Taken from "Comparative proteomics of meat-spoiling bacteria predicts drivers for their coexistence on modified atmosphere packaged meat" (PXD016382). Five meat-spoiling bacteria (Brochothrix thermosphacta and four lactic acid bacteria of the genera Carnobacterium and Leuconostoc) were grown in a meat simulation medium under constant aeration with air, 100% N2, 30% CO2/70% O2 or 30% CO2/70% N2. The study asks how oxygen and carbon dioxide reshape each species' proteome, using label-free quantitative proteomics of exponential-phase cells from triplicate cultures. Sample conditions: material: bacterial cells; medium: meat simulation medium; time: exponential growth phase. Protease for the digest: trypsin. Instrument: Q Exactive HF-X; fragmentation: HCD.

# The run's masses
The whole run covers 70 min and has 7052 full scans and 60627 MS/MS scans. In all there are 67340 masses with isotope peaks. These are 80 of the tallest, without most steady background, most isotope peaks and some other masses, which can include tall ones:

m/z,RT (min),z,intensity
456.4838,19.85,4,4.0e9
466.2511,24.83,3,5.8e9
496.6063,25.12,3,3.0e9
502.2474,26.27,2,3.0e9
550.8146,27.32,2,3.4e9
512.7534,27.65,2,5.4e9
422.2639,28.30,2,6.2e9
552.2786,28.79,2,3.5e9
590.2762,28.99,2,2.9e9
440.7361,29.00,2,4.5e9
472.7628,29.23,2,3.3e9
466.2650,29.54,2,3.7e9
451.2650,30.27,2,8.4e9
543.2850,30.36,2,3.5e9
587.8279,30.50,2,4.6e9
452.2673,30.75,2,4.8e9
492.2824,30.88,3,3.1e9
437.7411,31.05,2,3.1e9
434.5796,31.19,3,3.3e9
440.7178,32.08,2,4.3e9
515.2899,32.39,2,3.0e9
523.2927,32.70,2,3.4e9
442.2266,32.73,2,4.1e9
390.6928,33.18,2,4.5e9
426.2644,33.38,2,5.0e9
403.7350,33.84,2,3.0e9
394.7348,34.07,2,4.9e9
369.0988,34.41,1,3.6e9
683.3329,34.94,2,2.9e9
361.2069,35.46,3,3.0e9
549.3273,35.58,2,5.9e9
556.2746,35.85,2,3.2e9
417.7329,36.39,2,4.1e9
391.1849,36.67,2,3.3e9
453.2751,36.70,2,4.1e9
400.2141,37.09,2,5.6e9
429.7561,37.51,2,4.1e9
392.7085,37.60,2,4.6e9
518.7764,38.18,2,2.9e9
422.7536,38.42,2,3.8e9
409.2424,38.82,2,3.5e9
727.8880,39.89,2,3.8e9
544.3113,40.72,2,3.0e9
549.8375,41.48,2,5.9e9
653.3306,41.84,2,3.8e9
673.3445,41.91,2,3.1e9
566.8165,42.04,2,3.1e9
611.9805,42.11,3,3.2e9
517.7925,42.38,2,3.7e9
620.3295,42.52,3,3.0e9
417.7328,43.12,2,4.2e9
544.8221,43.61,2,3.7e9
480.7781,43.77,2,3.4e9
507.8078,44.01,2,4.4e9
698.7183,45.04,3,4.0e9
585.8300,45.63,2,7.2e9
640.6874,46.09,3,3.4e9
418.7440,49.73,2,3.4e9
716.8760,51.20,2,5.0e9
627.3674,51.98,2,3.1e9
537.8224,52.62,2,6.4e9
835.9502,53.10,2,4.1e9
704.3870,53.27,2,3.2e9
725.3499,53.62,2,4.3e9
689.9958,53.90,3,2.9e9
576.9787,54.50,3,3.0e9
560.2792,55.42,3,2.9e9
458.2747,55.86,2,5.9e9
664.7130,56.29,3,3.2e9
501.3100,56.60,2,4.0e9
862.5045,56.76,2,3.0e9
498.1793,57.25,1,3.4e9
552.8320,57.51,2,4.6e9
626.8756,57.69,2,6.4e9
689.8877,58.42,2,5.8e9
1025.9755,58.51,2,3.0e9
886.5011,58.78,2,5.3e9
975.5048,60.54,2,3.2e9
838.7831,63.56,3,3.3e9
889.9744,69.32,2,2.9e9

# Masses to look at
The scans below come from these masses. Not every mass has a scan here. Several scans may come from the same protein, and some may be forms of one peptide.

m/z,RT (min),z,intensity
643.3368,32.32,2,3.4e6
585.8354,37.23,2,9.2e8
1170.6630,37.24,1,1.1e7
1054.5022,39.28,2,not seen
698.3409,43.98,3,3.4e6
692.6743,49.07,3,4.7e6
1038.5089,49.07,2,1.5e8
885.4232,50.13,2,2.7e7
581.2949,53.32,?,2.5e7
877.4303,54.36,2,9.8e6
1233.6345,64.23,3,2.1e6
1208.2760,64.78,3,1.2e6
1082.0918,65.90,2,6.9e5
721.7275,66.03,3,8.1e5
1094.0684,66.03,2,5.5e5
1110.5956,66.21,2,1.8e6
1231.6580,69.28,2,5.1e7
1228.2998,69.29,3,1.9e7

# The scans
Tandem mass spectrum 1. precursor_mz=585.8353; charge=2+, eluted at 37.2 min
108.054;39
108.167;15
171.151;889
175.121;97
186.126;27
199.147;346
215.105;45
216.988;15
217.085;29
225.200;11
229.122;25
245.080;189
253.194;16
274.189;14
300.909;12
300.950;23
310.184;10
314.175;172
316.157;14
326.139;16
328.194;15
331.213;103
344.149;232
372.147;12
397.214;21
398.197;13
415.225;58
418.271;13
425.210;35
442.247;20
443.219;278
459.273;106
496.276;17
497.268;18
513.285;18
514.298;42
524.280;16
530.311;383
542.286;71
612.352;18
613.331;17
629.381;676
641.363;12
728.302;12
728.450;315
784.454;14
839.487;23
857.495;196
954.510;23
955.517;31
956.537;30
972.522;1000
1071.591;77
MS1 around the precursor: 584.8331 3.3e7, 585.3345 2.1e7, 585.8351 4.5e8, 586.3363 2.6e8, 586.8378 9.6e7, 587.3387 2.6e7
Fragment annotation: a2 = 171.151; y1 = 175.121; b2 = 199.147; int. VD = 215.105; int. DE-CO = 217.085; int. EV = 229.122; int. DE = 245.080; y2 = 274.189; b3 = 314.175; int. VDE-H2O = 326.139; y3 = 331.213; int. VDE = 344.149; a4 = 415.225; b4-H2O = 425.210; y4-NH3 = 442.247; b4 = 443.219; y4 = 459.273; y5-NH3 = 513.285; b5-H2O = 524.280; y5 = 530.311; b5 = 542.286; y6-NH3 = 612.352; y6 = 629.381; b6 = 641.363; y7 = 728.450; y8-H2O = 839.487; y8 = 857.495; y9-H2O = 954.510; y9 = 972.522; y10 = 1071.591
Top hit: VVDEVVAQGVR (prob. 99%)
Source protein: Cell division protein FtsZ (ftsZ, A0AB35FYJ2)

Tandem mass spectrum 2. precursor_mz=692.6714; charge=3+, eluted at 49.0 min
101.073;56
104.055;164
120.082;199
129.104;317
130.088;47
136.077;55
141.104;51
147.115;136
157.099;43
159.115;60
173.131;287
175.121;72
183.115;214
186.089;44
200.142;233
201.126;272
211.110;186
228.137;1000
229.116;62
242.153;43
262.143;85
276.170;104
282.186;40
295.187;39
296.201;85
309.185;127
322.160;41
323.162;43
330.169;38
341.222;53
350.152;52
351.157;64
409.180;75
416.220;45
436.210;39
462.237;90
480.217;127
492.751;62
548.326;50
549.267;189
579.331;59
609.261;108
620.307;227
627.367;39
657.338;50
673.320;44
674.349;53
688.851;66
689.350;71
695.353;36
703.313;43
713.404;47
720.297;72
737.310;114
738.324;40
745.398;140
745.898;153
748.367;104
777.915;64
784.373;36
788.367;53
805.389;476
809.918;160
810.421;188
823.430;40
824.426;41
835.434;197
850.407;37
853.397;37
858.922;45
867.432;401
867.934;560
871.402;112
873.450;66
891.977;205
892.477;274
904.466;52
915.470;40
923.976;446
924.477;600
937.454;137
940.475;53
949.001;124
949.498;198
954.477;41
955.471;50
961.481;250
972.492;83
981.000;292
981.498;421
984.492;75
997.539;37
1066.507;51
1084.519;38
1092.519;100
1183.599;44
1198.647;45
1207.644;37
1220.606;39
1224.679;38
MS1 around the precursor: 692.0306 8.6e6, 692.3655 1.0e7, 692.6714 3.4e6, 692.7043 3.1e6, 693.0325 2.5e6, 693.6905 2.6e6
Fragment annotation: Q immonium = 101.073; M immonium = 104.055; a2 = 173.131; y1 = 175.121; b2-H2O = 183.115; b2 = 201.126; y2 = 276.170; int. PAL = 282.186; y4 = 462.237; y5 = 549.267; y6 = 620.307; b7 = 703.313; y7 = 748.367; y8-NH3 = 788.367; y8 = 805.389; b9-H2O = 853.397; b9 = 871.402; y9 = 904.466; y10 = 961.481; b10 = 984.492; y11 = 1092.519
Top hit: TVMQDAGPALMGVGQASGETR (prob. 90%)
Source protein: Cell division protein FtsZ (ftsZ, A0AB35FYJ2)
Further peaks fit a co-eluting peptide: INIDELRPSVSIQEAM(ox)DK, 3+, precursor 692.03. Ions: y1 = 147.115; b2 = 228.137; y2 = 262.143; b3 = 341.222; y3 = 409.180; y4 = 480.217; y5 = 609.261; y7 = 850.407; b11 = 1224.679

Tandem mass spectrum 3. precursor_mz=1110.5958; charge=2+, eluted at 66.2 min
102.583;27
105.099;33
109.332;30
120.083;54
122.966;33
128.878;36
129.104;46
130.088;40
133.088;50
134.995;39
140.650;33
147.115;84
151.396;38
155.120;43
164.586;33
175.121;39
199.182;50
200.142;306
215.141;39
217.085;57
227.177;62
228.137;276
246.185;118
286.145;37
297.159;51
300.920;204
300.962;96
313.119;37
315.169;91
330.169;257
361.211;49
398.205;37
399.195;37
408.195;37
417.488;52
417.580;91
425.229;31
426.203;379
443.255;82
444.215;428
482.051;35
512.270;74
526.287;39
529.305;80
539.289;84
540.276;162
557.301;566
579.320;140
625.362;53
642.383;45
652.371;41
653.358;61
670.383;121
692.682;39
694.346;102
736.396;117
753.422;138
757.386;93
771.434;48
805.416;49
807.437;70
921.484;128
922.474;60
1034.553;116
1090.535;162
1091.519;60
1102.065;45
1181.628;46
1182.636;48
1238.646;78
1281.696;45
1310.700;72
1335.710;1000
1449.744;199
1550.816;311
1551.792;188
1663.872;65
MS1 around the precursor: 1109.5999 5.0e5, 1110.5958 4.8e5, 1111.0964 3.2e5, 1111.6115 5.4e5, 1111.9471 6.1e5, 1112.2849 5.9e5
Fragment annotation: F immonium = 120.083; y1-H2O = 129.104; y1-NH3 = 130.088; y1 = 147.115; int. LI-CO = 199.182; a2 = 200.142; int. IT = 215.141; int. SE = 217.085; int. LI = 227.177; b2 = 228.137; y2 = 246.185; int. ADV = 286.145; b3-H2O = 297.159; b3 = 315.169; int. ISE = 330.169; y3 = 361.211; b4-H2O = 426.203; int. ISEL = 443.255; b4 = 444.215; a5 = 529.305; b5-H2O = 539.289; b5 = 557.301; y5 = 579.320; b6-H2O = 652.371; b6 = 670.383; y6 = 694.346; b7-H2O = 753.422; b7 = 771.434; y7 = 807.437; y8 = 921.484; y9 = 1034.553; parent-NH3²⁺ = 1102.065; y10 = 1181.628; y10 isotope = 1182.636; y11 = 1238.646; b12-H2O = 1281.696; y12 = 1335.710; y13 = 1449.744; y14 = 1550.816; y15 = 1663.872
Top hit: (cam)-GISELITNPGFINLDFADVK (prob. 55%)
Source protein: Cell division protein FtsZ (ftsZ, A0AB35FYJ2), if the peptide is right

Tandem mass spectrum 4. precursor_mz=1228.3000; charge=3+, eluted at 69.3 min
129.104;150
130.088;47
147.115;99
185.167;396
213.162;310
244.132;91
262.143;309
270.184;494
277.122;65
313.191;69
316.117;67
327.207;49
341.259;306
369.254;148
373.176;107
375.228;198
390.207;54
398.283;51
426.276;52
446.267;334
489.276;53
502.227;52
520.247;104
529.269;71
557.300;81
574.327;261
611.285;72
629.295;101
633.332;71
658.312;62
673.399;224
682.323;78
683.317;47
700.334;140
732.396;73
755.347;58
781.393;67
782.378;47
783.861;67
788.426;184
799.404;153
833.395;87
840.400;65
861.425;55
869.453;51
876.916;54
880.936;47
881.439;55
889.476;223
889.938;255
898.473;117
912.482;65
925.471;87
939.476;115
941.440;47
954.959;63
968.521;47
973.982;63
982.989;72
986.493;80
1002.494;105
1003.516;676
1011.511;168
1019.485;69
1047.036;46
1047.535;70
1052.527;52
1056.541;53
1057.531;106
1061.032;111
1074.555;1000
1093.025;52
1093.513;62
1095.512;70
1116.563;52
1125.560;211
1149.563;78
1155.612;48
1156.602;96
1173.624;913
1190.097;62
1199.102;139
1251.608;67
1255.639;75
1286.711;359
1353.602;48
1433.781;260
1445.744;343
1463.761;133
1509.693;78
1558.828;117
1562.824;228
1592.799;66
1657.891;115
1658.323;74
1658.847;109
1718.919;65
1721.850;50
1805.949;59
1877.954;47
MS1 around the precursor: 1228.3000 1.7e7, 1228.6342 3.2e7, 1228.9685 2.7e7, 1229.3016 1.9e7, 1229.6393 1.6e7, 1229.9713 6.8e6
Fragment annotation: y1-H2O = 129.104; y1-NH3 = 130.088; y1 = 147.115; a2 = 185.167; b2 = 213.162; y2-H2O = 244.132; y2 = 262.143; b3 = 270.184; int. EF = 277.122; int. QAL = 313.191; int. EEG = 316.117; int. IGVG = 327.207; a4 = 341.259; b4 = 369.254; int. EGVS = 373.176; y3 = 375.228; int. EFI = 390.207; a5 = 398.283; b5 = 426.276; y4 = 446.267; int. VEFI = 489.276; y10-NH3²⁺ = 529.269; y5-NH3 = 557.300; y5 = 574.327; y6 = 673.399; b10-NH3 = 781.393; y7 = 788.426; b18²⁺ = 861.425; b11 = 869.453; b19-H2O²⁺ = 880.936; b19-H2O²⁺ isotope = 881.439; y8 = 889.476; b19²⁺ = 889.938; b20²⁺ = 939.476; b12 = 968.521; b21-H2O²⁺ = 973.982; b21²⁺ = 982.989; y9-NH3 = 986.493; b22-H2O²⁺ = 1002.494; y9 = 1003.516; b22²⁺ = 1011.511; b23-NH3²⁺ = 1052.527; y10-H2O = 1056.541; y10-NH3 = 1057.531; b23²⁺ = 1061.032; y10 = 1074.555; b24-H2O²⁺ = 1116.563; b24²⁺ = 1125.560; y11-H2O = 1155.612; y11-NH3 = 1156.602; y11 = 1173.624; b25-H2O²⁺ = 1190.097; b25²⁺ = 1199.102; b26²⁺ = 1255.639; y12 = 1286.711; y13 = 1433.781; b16-H2O = 1445.744; b16 = 1463.761; y14 = 1562.824; b17 = 1592.799; y16 = 1718.919; b18 = 1721.850; y17 = 1805.949; b20 = 1877.954
Top hit: VIGVGGGGSNAVNHMIEEGVSGVEFIVANTDVQALDK (prob. 99%)
Source protein: Cell division protein FtsZ (ftsZ, A0AB35FYJ2)

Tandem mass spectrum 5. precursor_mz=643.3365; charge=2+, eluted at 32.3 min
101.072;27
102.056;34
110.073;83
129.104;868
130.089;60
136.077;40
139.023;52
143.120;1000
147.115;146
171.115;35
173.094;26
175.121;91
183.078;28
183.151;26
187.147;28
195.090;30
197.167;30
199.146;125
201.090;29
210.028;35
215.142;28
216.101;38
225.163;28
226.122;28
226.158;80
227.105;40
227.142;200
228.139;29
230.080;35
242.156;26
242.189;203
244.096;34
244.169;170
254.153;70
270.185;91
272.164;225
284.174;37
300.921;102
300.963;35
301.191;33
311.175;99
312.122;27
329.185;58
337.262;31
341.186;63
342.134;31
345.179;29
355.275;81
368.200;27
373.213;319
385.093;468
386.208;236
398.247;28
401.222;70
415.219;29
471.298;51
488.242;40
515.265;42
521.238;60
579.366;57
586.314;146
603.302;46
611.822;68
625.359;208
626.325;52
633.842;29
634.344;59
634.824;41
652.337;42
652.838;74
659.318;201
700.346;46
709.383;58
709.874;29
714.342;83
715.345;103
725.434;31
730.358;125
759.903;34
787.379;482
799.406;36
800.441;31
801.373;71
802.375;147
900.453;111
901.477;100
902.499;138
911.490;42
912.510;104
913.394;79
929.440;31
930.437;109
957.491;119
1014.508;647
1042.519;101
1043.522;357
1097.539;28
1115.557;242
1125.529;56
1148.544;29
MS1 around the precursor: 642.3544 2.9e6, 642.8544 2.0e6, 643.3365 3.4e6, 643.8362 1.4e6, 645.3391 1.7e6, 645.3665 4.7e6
Fragment annotation: E immonium = 102.056; a1 = 143.120; b1 = 171.115; y1 = 175.121; int. TGG = 216.101; int. GGL = 228.139; a2 = 244.169; b2-H2O = 254.153; b2 = 272.164; a3 = 301.191; b3-H2O = 311.175; b3 = 329.185; b4-H2O = 368.200; b4 = 386.208; y3 = 401.222; y4 = 515.265; parent-NH3²⁺ = 634.824; y6 = 659.318; y7 = 730.358; y8 = 787.379; y10 = 957.491; y11 = 1014.508; y12-H2O = 1097.539; y12 = 1115.557
Top hit: (cam)-LTGGLGAGSNPER (prob. 80%)
Source protein: Cell division protein FtsZ (ftsZ, A0AB35FYJ2), if the peptide is right

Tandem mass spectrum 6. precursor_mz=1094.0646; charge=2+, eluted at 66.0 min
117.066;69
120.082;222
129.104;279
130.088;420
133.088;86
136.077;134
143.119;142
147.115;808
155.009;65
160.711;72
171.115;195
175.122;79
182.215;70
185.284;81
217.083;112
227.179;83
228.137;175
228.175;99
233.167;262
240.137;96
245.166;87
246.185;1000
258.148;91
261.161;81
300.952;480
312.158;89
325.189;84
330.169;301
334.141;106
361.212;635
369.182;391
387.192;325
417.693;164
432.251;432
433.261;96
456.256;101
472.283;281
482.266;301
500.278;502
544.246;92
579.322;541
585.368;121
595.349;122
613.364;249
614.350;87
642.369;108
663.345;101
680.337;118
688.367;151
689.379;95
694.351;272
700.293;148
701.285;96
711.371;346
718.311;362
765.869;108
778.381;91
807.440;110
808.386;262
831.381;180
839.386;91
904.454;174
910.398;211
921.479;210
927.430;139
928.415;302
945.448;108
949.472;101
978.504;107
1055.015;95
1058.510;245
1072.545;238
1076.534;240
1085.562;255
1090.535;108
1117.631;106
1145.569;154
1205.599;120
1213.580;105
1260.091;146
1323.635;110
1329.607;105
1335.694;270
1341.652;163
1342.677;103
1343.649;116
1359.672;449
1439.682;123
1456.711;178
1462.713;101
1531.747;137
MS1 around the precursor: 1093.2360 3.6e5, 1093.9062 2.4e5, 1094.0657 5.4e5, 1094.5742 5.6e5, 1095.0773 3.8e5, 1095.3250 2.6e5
Fragment annotation: nothing assigned
Top hit: unidentified

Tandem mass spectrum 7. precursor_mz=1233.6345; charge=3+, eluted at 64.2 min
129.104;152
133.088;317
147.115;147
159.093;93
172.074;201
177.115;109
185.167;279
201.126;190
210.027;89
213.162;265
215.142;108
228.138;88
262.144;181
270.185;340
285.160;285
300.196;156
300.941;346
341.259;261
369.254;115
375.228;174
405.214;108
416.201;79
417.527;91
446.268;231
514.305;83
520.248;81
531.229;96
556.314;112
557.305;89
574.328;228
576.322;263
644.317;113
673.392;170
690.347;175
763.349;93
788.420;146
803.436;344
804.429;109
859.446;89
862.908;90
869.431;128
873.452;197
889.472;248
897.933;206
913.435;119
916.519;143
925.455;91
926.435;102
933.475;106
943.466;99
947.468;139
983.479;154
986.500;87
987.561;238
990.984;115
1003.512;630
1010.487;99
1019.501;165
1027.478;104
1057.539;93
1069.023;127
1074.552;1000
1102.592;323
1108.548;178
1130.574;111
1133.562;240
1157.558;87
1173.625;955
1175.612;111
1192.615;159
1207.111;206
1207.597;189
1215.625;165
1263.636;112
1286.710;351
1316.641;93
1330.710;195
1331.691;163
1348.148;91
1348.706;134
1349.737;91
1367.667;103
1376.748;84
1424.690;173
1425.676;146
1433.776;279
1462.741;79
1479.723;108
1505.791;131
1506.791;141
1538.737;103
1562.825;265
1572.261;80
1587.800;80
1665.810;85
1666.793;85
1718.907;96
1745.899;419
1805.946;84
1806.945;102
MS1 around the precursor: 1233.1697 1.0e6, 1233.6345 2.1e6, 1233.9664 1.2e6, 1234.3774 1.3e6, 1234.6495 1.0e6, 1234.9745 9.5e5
Compared with scan 4, this peptide measures about 16.00 Da heavier. Shared peaks include scan 4's y9, y10, y11, y12, y13, y14, y16 and y17. Moved by the same mass, divided by the ion's charge: scan 4's b18²⁺ to 869.431, b19²⁺ to 897.933, b20²⁺ to 947.468, b21²⁺ to 990.984, b22²⁺ to 1019.501.
Fragment annotation: y1-H2O = 129.104; y1 = 147.115; int. GGG = 172.074; a2 = 185.167; b2 = 213.162; int. VQ = 228.138; y2 = 262.144; b3 = 270.185; int. NAV = 285.160; a4 = 341.259; b4 = 369.254; y3 = 375.228; y4 = 446.268; y5-H2O = 556.314; y5-NH3 = 557.305; y5 = 574.328; y6 = 673.392; y7 = 788.420; b18²⁺ = 869.431; y8 = 889.472; b19²⁺ = 897.933; b20²⁺ = 947.468; y9-NH3 = 986.500; b21²⁺ = 990.984; y9 = 1003.512; b22-H2O²⁺ = 1010.487; b22²⁺ = 1019.501; y10-NH3 = 1057.539; b23²⁺ = 1069.023; y10 = 1074.552; b24²⁺ = 1133.562; y11 = 1173.625; b25²⁺ = 1207.111; b26²⁺ = 1263.636; y12 = 1286.710; b28²⁺ = 1348.706; y13 = 1433.776; b16-NH3 = 1462.741; b16 = 1479.723; y14 = 1562.825; y33²⁺ = 1665.810; y16 = 1718.907; y17 = 1805.946; y17 isotope = 1806.945
Top hit: VIGVGGGGSNAVNHM(ox)IEEGVSGVEFIVANTDVQALDK (prob. 99%)
Source protein: Cell division protein FtsZ (ftsZ, A0AB35FYJ2)

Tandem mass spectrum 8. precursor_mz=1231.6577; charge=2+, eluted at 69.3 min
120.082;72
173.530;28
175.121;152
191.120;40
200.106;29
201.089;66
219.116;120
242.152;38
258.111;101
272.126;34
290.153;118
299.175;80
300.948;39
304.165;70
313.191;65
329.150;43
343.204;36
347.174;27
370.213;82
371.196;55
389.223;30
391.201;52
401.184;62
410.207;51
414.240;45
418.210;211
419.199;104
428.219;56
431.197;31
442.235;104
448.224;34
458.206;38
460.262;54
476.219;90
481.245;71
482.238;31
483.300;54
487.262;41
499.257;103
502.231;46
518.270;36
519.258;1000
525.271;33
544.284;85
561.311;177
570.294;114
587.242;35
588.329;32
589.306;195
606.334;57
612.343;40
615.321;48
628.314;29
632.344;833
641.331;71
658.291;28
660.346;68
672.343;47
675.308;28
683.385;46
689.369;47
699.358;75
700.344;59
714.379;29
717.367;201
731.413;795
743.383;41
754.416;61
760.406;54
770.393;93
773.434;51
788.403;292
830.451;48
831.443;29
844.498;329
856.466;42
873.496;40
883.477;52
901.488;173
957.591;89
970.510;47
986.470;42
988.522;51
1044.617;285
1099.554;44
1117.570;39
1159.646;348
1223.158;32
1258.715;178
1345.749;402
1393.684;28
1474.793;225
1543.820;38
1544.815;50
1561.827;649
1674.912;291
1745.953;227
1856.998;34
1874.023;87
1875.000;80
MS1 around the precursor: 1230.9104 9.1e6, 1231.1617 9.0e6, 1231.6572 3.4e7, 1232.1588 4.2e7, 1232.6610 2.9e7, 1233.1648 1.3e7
Fragment annotation: F immonium = 120.082; y1 = 175.121; a2 = 191.120; int. QA = 200.106; int. AE = 201.089; b2 = 219.116; int. LQ = 242.152; int. AEG = 258.111; int. AAE = 272.126; b3 = 290.153; int. GLQ = 299.175; y2 = 304.165; int. LQA = 313.191; int. AAEG = 329.150; int. GLQA = 370.213; int. AEGL = 371.196; a4 = 391.201; b4-H2O = 401.184; y3 = 418.210; b4 = 419.199; int. EGLQ = 428.219; a5 = 448.224; b5-H2O = 458.206; b5 = 476.219; y4-NH3 = 502.231; y4 = 519.258; a6 = 561.311; b6 = 589.306; y5-NH3 = 615.321; y5 = 632.344; a7 = 689.369; b7-H2O = 699.358; b7-NH3 = 700.344; b7 = 717.367; y6 = 731.413; a8 = 760.406; b8-H2O = 770.393; b8 = 788.403; y7 = 844.498; a9 = 873.496; b9-H2O = 883.477; b9 = 901.488; y8 = 957.591; b10-H2O = 970.510; b10 = 988.522; y9 = 1044.617; b11-H2O = 1099.554; b11 = 1117.570; y10 = 1159.646; y11 = 1258.715; y12 = 1345.749; y13 = 1474.793; y14-H2O = 1543.820; y14-H2O isotope = 1544.815; y14 = 1561.827; y15 = 1674.912; y16 = 1745.953; y17-NH3 = 1856.998; y17 = 1874.023
Top hit: FAAEGLQALSESVDSLIVITNER (prob. 99%)
Source protein: Cell division protein FtsZ (ftsZ, A0AB35FYJ2)

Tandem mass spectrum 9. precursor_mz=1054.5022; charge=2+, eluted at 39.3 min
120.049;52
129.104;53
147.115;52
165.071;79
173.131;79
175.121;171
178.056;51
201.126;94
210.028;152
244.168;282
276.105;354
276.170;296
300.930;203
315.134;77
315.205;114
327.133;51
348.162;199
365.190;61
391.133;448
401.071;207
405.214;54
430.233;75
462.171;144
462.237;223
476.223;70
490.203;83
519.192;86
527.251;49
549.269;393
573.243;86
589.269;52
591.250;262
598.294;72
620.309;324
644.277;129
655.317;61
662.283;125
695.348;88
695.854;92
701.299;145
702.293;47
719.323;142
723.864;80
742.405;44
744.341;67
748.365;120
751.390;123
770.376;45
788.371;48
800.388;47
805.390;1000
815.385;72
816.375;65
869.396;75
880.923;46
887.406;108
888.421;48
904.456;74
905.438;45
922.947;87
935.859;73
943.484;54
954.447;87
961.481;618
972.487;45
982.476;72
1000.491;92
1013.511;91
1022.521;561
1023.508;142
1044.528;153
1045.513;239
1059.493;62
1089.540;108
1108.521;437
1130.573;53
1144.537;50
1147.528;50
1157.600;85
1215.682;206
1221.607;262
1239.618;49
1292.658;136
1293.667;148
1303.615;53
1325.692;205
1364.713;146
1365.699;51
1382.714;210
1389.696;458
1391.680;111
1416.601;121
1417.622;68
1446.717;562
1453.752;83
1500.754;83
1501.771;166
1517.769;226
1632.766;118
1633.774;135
Against scan 2, this peptide measures about 32.00 Da heavier. The peaks in common include scan 2's y2, y4, y5, y6, y7, y8, y9 and y10.
Fragment annotation: a2 = 173.131; y1 = 175.121; b2 = 201.126; int. M(ox)Q = 276.105; y2 = 276.170; int. QDA = 315.134; b3 = 348.162; int. M(ox)QD = 391.133; y3 = 405.214; int. M(ox)QDA = 462.171; y4 = 462.237; b4 = 476.223; int. VM(ox)QD = 490.203; b5-CH4SO = 527.251; y5 = 549.269; b5-H2O = 573.243; b5 = 591.250; b6-CH4SO = 598.294; y6 = 620.309; b6-H2O = 644.277; b7-CH4SO = 655.317; b6 = 662.283; y14²⁺ = 695.348; y14²⁺ isotope = 695.854; b7-H2O = 701.299; b7-NH3 = 702.293; y15²⁺ = 723.864; y7 = 748.365; y8-NH3 = 788.371; y8 = 805.390; b8 = 816.375; b9-H2O = 869.396; y18²⁺ = 880.923; b9 = 887.406; y9 = 904.456; y19²⁺ = 954.447; y10 = 961.481; a10 = 972.487; b10-H2O = 982.476; b10 = 1000.491; y11 = 1108.521; b11 = 1147.528; y12-CH4SO = 1157.600; y12 = 1221.607; b13-CH4SO = 1239.618; y13 = 1292.658; y13 isotope = 1293.667; b13 = 1303.615; y14-CH4SO = 1325.692; y15-CH4SO = 1382.714; y14 = 1389.696; y15 = 1446.717; y16-CH4SO = 1453.752; y16 = 1517.769; y17 = 1632.766; y17 isotope = 1633.774
Top hit: TVM(ox)QDAGPALM(ox)GVGQASGETR (prob. 99%)
Source protein: Cell division protein FtsZ (ftsZ, A0AB35FYJ2)

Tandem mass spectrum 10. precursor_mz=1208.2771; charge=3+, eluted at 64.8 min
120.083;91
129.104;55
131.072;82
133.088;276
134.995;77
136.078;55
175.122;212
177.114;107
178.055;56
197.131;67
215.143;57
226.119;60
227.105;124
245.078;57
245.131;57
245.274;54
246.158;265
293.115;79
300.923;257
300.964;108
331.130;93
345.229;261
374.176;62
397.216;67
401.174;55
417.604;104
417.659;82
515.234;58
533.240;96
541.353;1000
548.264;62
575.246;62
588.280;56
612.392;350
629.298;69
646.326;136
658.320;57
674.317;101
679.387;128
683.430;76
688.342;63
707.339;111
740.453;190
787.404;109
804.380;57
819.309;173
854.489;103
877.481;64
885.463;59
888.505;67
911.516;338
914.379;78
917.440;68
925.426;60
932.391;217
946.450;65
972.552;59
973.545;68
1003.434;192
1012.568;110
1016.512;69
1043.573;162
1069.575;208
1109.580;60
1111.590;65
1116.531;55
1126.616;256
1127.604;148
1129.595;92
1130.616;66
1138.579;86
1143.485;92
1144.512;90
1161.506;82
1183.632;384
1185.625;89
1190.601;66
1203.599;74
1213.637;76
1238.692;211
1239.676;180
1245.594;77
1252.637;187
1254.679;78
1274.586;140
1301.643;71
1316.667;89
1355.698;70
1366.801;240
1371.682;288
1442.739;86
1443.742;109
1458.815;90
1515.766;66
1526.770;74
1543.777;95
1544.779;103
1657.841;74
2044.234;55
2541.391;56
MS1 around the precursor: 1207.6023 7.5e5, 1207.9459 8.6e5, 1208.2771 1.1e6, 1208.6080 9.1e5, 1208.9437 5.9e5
Fragment annotation: y1 = 175.122; int. PV = 197.131; int. IT = 215.143; int. ED = 245.078; y2 = 246.158; int. SGAD = 331.130; y3 = 345.229; b4 = 401.174; y5 = 541.353; b6 = 575.246; y6 = 612.392; y7 = 683.430; y8 = 740.453; b8 = 819.309; y9 = 854.489; y10 = 911.516; b9-H2O = 914.379; b9 = 932.391; b10 = 1003.434; y11 = 1012.568; y12 = 1069.575; y13-NH3 = 1109.580; y13 = 1126.616; b12-H2O = 1143.485; b12 = 1161.506; y14 = 1183.632; b13 = 1274.586; y16 = 1371.682; y17 = 1442.739; y17 isotope = 1443.742; y18-NH3 = 1526.770; y18 = 1543.777; y18 isotope = 1544.779
Top hit: AAEESSEDIASAISGADM(ox)IVITAGMGGGTGNGAAPVVAR as its M+3 isotope (prob. 90%)
Source protein: Cell division protein FtsZ (ftsZ, A0AB35FYJ2)

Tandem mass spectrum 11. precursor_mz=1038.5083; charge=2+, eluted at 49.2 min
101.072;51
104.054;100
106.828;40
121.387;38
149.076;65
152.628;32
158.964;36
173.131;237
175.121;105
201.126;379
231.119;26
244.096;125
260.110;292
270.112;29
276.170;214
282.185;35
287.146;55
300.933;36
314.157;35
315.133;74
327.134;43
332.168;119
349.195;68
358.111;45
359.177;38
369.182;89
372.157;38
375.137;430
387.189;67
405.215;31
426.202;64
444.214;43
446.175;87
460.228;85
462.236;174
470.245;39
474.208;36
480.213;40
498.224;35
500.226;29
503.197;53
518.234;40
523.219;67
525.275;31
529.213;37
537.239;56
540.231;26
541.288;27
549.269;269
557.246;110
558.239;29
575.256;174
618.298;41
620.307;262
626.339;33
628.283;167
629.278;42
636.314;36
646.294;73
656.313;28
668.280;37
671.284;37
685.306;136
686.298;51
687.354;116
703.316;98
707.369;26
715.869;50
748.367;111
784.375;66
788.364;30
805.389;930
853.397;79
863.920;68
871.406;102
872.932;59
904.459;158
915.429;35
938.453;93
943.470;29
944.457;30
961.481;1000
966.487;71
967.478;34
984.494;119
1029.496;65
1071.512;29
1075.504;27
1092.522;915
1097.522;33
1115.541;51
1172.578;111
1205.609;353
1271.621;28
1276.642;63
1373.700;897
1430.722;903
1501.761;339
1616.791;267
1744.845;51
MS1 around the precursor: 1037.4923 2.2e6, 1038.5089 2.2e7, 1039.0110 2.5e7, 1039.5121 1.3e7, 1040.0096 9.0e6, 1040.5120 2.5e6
Same neutral mass as scan 2, at another charge and at about the same time. Shared peaks include that scan's y4, y5, y6, y7, y8, y9, y10 and y11.
Fragment annotation: Q immonium = 101.072; M immonium = 104.054; a2 = 173.131; y1 = 175.121; b2 = 201.126; int. VM = 231.119; int. QD = 244.096; int. MQ = 260.110; y2 = 276.170; int. PAL = 282.185; b3-H2O = 314.157; int. QDA = 315.133; b3 = 332.168; int. VMQ = 359.177; int. QDAG = 372.157; int. MQD = 375.137; y3 = 405.215; int. MQDA = 446.175; b4 = 460.228; y4 = 462.236; int. VMQD = 474.208; y5 = 549.269; b5-H2O = 557.246; b5 = 575.256; a6 = 618.298; y6 = 620.307; b6-H2O = 628.283; b6 = 646.294; b7-H2O = 685.306; y14²⁺ = 687.354; b7 = 703.316; y15²⁺ = 715.869; y7 = 748.367; y8-NH3 = 788.364; y8 = 805.389; b9-H2O = 853.397; y18-H2O²⁺ = 863.920; b9 = 871.406; y18²⁺ = 872.932; y9 = 904.459; y19²⁺ = 938.453; y10-H2O = 943.470; y10-NH3 = 944.457; y10 = 961.481; b10-H2O = 966.487; b10 = 984.494; parent-H2O²⁺ = 1029.496; y11-NH3 = 1075.504; y11 = 1092.522; b11-H2O = 1097.522; b11 = 1115.541; y12 = 1205.609; b13 = 1271.621; y13 = 1276.642; y14 = 1373.700; y15 = 1430.722; y16 = 1501.761; y17 = 1616.791; y18 = 1744.845
Top hit: TVMQDAGPALMGVGQASGETR (prob. 99%)
Source protein: Cell division protein FtsZ (ftsZ, A0AB35FYJ2)

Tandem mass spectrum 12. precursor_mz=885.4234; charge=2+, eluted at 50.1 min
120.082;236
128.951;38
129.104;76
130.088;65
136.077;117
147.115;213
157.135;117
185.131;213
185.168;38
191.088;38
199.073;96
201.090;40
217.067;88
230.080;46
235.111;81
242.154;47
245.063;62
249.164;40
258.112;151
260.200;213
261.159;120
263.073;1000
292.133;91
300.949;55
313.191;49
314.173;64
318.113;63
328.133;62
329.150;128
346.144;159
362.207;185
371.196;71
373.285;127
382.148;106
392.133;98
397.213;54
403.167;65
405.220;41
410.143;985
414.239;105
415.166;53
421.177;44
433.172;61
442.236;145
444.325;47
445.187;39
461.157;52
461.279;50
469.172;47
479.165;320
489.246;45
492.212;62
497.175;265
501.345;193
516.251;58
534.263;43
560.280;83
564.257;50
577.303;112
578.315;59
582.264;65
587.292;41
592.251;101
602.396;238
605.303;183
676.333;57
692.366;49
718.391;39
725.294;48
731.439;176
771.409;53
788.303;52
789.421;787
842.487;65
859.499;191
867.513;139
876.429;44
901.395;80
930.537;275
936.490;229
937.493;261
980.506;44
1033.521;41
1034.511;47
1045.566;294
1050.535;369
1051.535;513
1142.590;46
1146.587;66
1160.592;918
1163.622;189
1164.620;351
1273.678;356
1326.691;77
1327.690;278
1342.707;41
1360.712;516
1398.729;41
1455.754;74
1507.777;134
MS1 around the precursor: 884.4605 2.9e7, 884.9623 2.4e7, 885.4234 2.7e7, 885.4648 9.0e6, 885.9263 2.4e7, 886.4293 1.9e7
Fragment annotation: F immonium = 120.082; y1-H2O = 129.104; y1-NH3 = 130.088; y1 = 147.115; b2-CH4SO = 199.073; int. FS = 235.111; int. GAI = 242.154; b2-H2O = 245.063; int. QE = 258.112; y2 = 260.200; b2 = 263.073; int. AQE = 329.150; b3-CH4SO = 346.144; y3 = 373.285; a3 = 382.148; b3-H2O = 392.133; b3 = 410.143; y4 = 444.325; b4-H2O = 479.165; b4 = 497.175; y5 = 501.345; b5-H2O = 592.251; y6 = 602.396; b6 = 725.294; y7 = 731.439; y8 = 859.499; parent-H2O²⁺ = 876.429; y9 = 930.537; y10 = 1045.566; y11-H2O = 1142.590; y11 = 1160.592; y12 = 1273.678; y13-H2O = 1342.707; y13 = 1360.712; y14 = 1507.777
Top hit: M(ox)DFSIDDAQETGAIIK (prob. 90%)
Source protein: Cell division protein FtsZ (ftsZ, A0AB35FYJ2)
Further peaks fit a co-eluting peptide: LAEGAYINFPSGSVTGGK, 2+, precursor 884.46. Ions: b2 = 185.131; y3 = 261.159; b3 = 314.173; y4 = 362.207; b4 = 371.196; b5 = 442.236; y5 = 461.279; b6 = 605.303; y8 = 692.366; y9 = 789.421; y10 = 936.490; y11 = 1050.535; y12 = 1163.622; y13 = 1326.691

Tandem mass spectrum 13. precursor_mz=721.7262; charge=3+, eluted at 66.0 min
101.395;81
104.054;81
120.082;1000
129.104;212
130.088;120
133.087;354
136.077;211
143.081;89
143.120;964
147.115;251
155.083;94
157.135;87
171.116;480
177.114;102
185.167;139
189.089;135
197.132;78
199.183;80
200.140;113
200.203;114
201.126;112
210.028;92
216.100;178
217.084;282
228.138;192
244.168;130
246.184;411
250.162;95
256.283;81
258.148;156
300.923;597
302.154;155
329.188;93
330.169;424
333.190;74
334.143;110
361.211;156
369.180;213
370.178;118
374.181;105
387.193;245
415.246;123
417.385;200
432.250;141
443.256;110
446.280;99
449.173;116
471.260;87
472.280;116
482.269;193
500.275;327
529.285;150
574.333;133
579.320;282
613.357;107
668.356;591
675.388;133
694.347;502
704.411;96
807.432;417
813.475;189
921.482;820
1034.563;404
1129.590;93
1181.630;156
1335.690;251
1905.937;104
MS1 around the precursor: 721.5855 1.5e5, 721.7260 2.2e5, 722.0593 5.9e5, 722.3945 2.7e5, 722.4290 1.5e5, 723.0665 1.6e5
Fragment annotation: F immonium = 120.082; y1-H2O = 129.104; y1-NH3 = 130.088; a2 = 143.120; y1 = 147.115; int. PG = 155.083; b2 = 171.116; int. SE-CO = 189.089; int. IN-CO = 200.140; int. IS = 201.126; int. TN = 216.100; int. SE = 217.084; int. IN = 228.138; y2 = 246.184; b3 = 258.148; int. PGF = 302.154; int. ITN = 329.188; int. ISE = 330.169; int. DFA = 334.143; y3 = 361.211; b4-H2O = 369.180; int. TNPG = 370.178; b4 = 387.193; y4 = 432.250; int. ISEL = 443.256; int. DFAD = 449.173; a5 = 472.280; b5-H2O = 482.269; b5 = 500.275; int. PGFIN = 529.285; y5 = 579.320; b6 = 613.357; y12²⁺ = 668.356; y6 = 694.347; y7 = 807.432; y8 = 921.482; y9 = 1034.563; b11 = 1129.590; y10 = 1181.630; y12 = 1335.690
Top hit: GISELITNPGFINLDFADVK (prob. 99%)
Source protein: Cell division protein FtsZ (ftsZ, A0AB35FYJ2)

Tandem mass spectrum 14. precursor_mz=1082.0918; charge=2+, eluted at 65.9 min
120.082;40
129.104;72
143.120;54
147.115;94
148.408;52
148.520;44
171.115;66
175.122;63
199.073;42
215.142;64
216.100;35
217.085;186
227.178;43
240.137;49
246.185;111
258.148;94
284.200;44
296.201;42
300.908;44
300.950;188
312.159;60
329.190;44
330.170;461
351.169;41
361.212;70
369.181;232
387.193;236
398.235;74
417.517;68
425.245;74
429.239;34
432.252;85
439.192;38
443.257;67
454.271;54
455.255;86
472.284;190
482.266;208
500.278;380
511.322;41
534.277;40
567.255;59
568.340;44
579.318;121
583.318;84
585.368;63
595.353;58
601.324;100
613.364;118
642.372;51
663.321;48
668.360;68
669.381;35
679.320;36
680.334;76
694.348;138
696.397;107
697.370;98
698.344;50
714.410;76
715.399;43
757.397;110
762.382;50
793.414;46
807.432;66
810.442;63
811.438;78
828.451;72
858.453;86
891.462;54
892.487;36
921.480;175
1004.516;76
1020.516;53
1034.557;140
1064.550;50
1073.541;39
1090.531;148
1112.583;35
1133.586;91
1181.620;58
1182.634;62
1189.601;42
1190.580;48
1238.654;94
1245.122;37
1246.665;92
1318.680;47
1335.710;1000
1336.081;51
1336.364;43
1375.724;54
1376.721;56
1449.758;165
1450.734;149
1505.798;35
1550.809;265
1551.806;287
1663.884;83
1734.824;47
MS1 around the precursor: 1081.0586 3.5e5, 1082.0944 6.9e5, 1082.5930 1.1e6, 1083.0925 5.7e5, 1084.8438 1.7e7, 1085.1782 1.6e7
The same neutral mass as scan 13, at another charge and at about the same time. Shared peaks include that scan's y5, y6, y7, y8, y9, y10, y12 and y12²⁺.
Fragment annotation: F immonium = 120.082; y1-H2O = 129.104; a2 = 143.120; y1 = 147.115; b2 = 171.115; int. SE-H2O = 199.073; int. IT = 215.142; int. TN = 216.100; int. SE = 217.085; int. LI = 227.178; b3-H2O = 240.137; y2 = 246.185; b3 = 258.148; int. ISE-H2O = 312.159; int. ISE = 330.170; y3 = 361.212; b4-H2O = 369.181; b4 = 387.193; y4 = 432.252; int. ISEL = 443.257; a5 = 472.284; b5-H2O = 482.266; b5 = 500.278; y5 = 579.318; a6 = 585.368; b6-H2O = 595.353; b6 = 613.364; int. PGFINL = 642.372; y12²⁺ = 668.360; y6 = 694.348; b7-H2O = 696.397; b7 = 714.410; y7 = 807.432; b8-H2O = 810.442; b8-NH3 = 811.438; b8 = 828.451; y8 = 921.480; y9 = 1034.557; b11-NH3 = 1112.583; y10 = 1181.620; y10 isotope = 1182.634; y11 = 1238.654; y12-NH3 = 1318.680; y12 = 1335.710; y13 = 1449.758; y14 = 1550.809; y14 isotope = 1551.806; y15 = 1663.884
Top hit: GISELITNPGFINLDFADVK (prob. 90%)
Source protein: Cell division protein FtsZ (ftsZ, A0AB35FYJ2)

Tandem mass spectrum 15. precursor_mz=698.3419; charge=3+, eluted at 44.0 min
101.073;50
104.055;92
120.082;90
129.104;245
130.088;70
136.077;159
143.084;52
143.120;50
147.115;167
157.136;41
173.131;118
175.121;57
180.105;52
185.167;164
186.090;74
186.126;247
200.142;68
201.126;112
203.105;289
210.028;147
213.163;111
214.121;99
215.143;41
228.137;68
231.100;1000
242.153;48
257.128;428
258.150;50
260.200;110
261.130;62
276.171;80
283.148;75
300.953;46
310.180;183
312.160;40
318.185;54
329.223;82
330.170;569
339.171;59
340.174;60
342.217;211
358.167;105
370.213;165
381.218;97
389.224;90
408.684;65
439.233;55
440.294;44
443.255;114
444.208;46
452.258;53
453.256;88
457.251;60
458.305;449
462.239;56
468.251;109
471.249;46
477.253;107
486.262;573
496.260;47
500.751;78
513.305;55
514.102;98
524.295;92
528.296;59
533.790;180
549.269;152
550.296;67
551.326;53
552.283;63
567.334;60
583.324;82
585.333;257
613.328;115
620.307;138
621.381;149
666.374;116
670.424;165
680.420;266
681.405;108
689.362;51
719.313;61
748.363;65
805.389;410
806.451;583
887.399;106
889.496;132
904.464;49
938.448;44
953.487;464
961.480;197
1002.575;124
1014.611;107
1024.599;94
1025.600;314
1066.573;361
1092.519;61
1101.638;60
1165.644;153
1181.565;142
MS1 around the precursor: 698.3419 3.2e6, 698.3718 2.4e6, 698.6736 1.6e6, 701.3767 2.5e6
Fragment annotation: Q immonium = 101.073; M immonium = 104.055; a2 = 173.131; y1 = 175.121; b2 = 201.126; y3²⁺ = 203.105; y2 = 276.171; y4 = 462.239; y5 = 549.269; y6 = 620.307; b7 = 719.313; y7 = 748.363; y8 = 805.389; b9 = 887.399; y9 = 904.464; y10 = 961.480; y11 = 1092.519
Top hit: TVM(ox)QDAGPALMGVGQASGETR as its M+1 isotope (prob. 90%)
Source protein: Cell division protein FtsZ (ftsZ, A0AB35FYJ2)

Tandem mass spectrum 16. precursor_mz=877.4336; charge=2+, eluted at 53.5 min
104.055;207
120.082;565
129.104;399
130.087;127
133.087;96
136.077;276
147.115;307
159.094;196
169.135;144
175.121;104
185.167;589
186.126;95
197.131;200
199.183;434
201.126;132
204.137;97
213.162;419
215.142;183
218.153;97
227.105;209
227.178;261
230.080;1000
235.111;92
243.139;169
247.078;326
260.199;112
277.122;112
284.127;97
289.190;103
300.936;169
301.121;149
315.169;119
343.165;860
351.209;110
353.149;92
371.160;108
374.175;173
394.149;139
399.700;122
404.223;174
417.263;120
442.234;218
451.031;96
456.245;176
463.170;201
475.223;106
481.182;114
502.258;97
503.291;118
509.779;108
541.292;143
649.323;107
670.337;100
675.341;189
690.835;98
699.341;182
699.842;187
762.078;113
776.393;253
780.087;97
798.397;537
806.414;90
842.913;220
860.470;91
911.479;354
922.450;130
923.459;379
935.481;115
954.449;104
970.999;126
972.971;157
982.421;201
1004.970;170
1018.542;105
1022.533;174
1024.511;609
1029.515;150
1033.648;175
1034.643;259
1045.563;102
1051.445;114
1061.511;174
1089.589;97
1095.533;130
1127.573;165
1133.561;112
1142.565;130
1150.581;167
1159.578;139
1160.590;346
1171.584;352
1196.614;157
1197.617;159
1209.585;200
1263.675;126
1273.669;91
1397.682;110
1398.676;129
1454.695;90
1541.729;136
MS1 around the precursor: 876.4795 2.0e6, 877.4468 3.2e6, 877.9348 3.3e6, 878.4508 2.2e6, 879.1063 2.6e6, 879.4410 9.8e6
Compared with scan 12, the neutral mass is about 15.98 Da lighter. Recurring here: scan 12's y1, y2, y10, y11 and y12.
Fragment annotation: M immonium = 104.055; F immonium = 120.082; y1-H2O = 129.104; y1-NH3 = 130.087; y1 = 147.115; b2 = 247.078; y2 = 260.199; b3 = 394.149; b4-H2O = 463.170; b4 = 481.182; y10 = 1045.563; y11 = 1160.590; y12 = 1273.669
Top hit: MDFSIDDAQETGAIIK (prob. 90%)
Source protein: Cell division protein FtsZ (ftsZ, A0AB35FYJ2)
Further peaks fit a co-eluting peptide: VLSGPEFTFTGDVDAAK, 2+, precursor 877.44. Ions: b2 = 213.162; y2 = 218.153; y3 = 289.190; y5 = 503.291; y7 = 675.341; y8 = 776.393; y9 = 923.459; y10 = 1024.511; y13 = 1397.682; y14 = 1454.695; y15 = 1541.729

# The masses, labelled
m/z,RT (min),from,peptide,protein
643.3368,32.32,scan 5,(cam)-LTGGLGAGSNPER (uncertain),"ftsZ, if the peptide is right"
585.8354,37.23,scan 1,VVDEVVAQGVR,ftsZ
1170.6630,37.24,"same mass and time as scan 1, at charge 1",VVDEVVAQGVR,ftsZ
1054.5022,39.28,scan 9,TVM(ox)QDAGPALM(ox)GVGQASGETR,ftsZ
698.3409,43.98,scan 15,TVM(ox)QDAGPALMGVGQASGETR as its M+1 isotope,ftsZ
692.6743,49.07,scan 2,TVMQDAGPALMGVGQASGETR,ftsZ
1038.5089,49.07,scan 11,TVMQDAGPALMGVGQASGETR,ftsZ
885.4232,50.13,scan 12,M(ox)DFSIDDAQETGAIIK,ftsZ
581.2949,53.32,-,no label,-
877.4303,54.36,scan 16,MDFSIDDAQETGAIIK,ftsZ
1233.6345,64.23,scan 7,VIGVGGGGSNAVNHM(ox)IEEGVSGVEFIVANTDVQALDK,ftsZ
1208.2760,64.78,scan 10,AAEESSEDIASAISGADM(ox)IVITAGMGGGTGNGAAPVVAR as its M+3 isotope,ftsZ
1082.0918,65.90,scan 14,GISELITNPGFINLDFADVK,ftsZ
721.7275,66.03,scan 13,GISELITNPGFINLDFADVK,ftsZ
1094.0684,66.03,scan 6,no label,-
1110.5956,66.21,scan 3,(cam)-GISELITNPGFINLDFADVK (uncertain),"ftsZ, if the peptide is right"
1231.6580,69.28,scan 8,FAAEGLQALSESVDSLIVITNER,ftsZ
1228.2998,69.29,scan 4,VIGVGGGGSNAVNHMIEEGVSGVEFIVANTDVQALDK,ftsZ

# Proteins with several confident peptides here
- Scans 1, 2, 4, 7, 8, 9, 10, 11, 12, 13, 14, 15 and 16: 7 peptides of Cell division protein FtsZ (ftsZ, A0AB35FYJ2). These scans cover residues 1-53, 82-120, 147-169 and 186-237 of its 434 residues. Scans 3 and 5 may belong here too.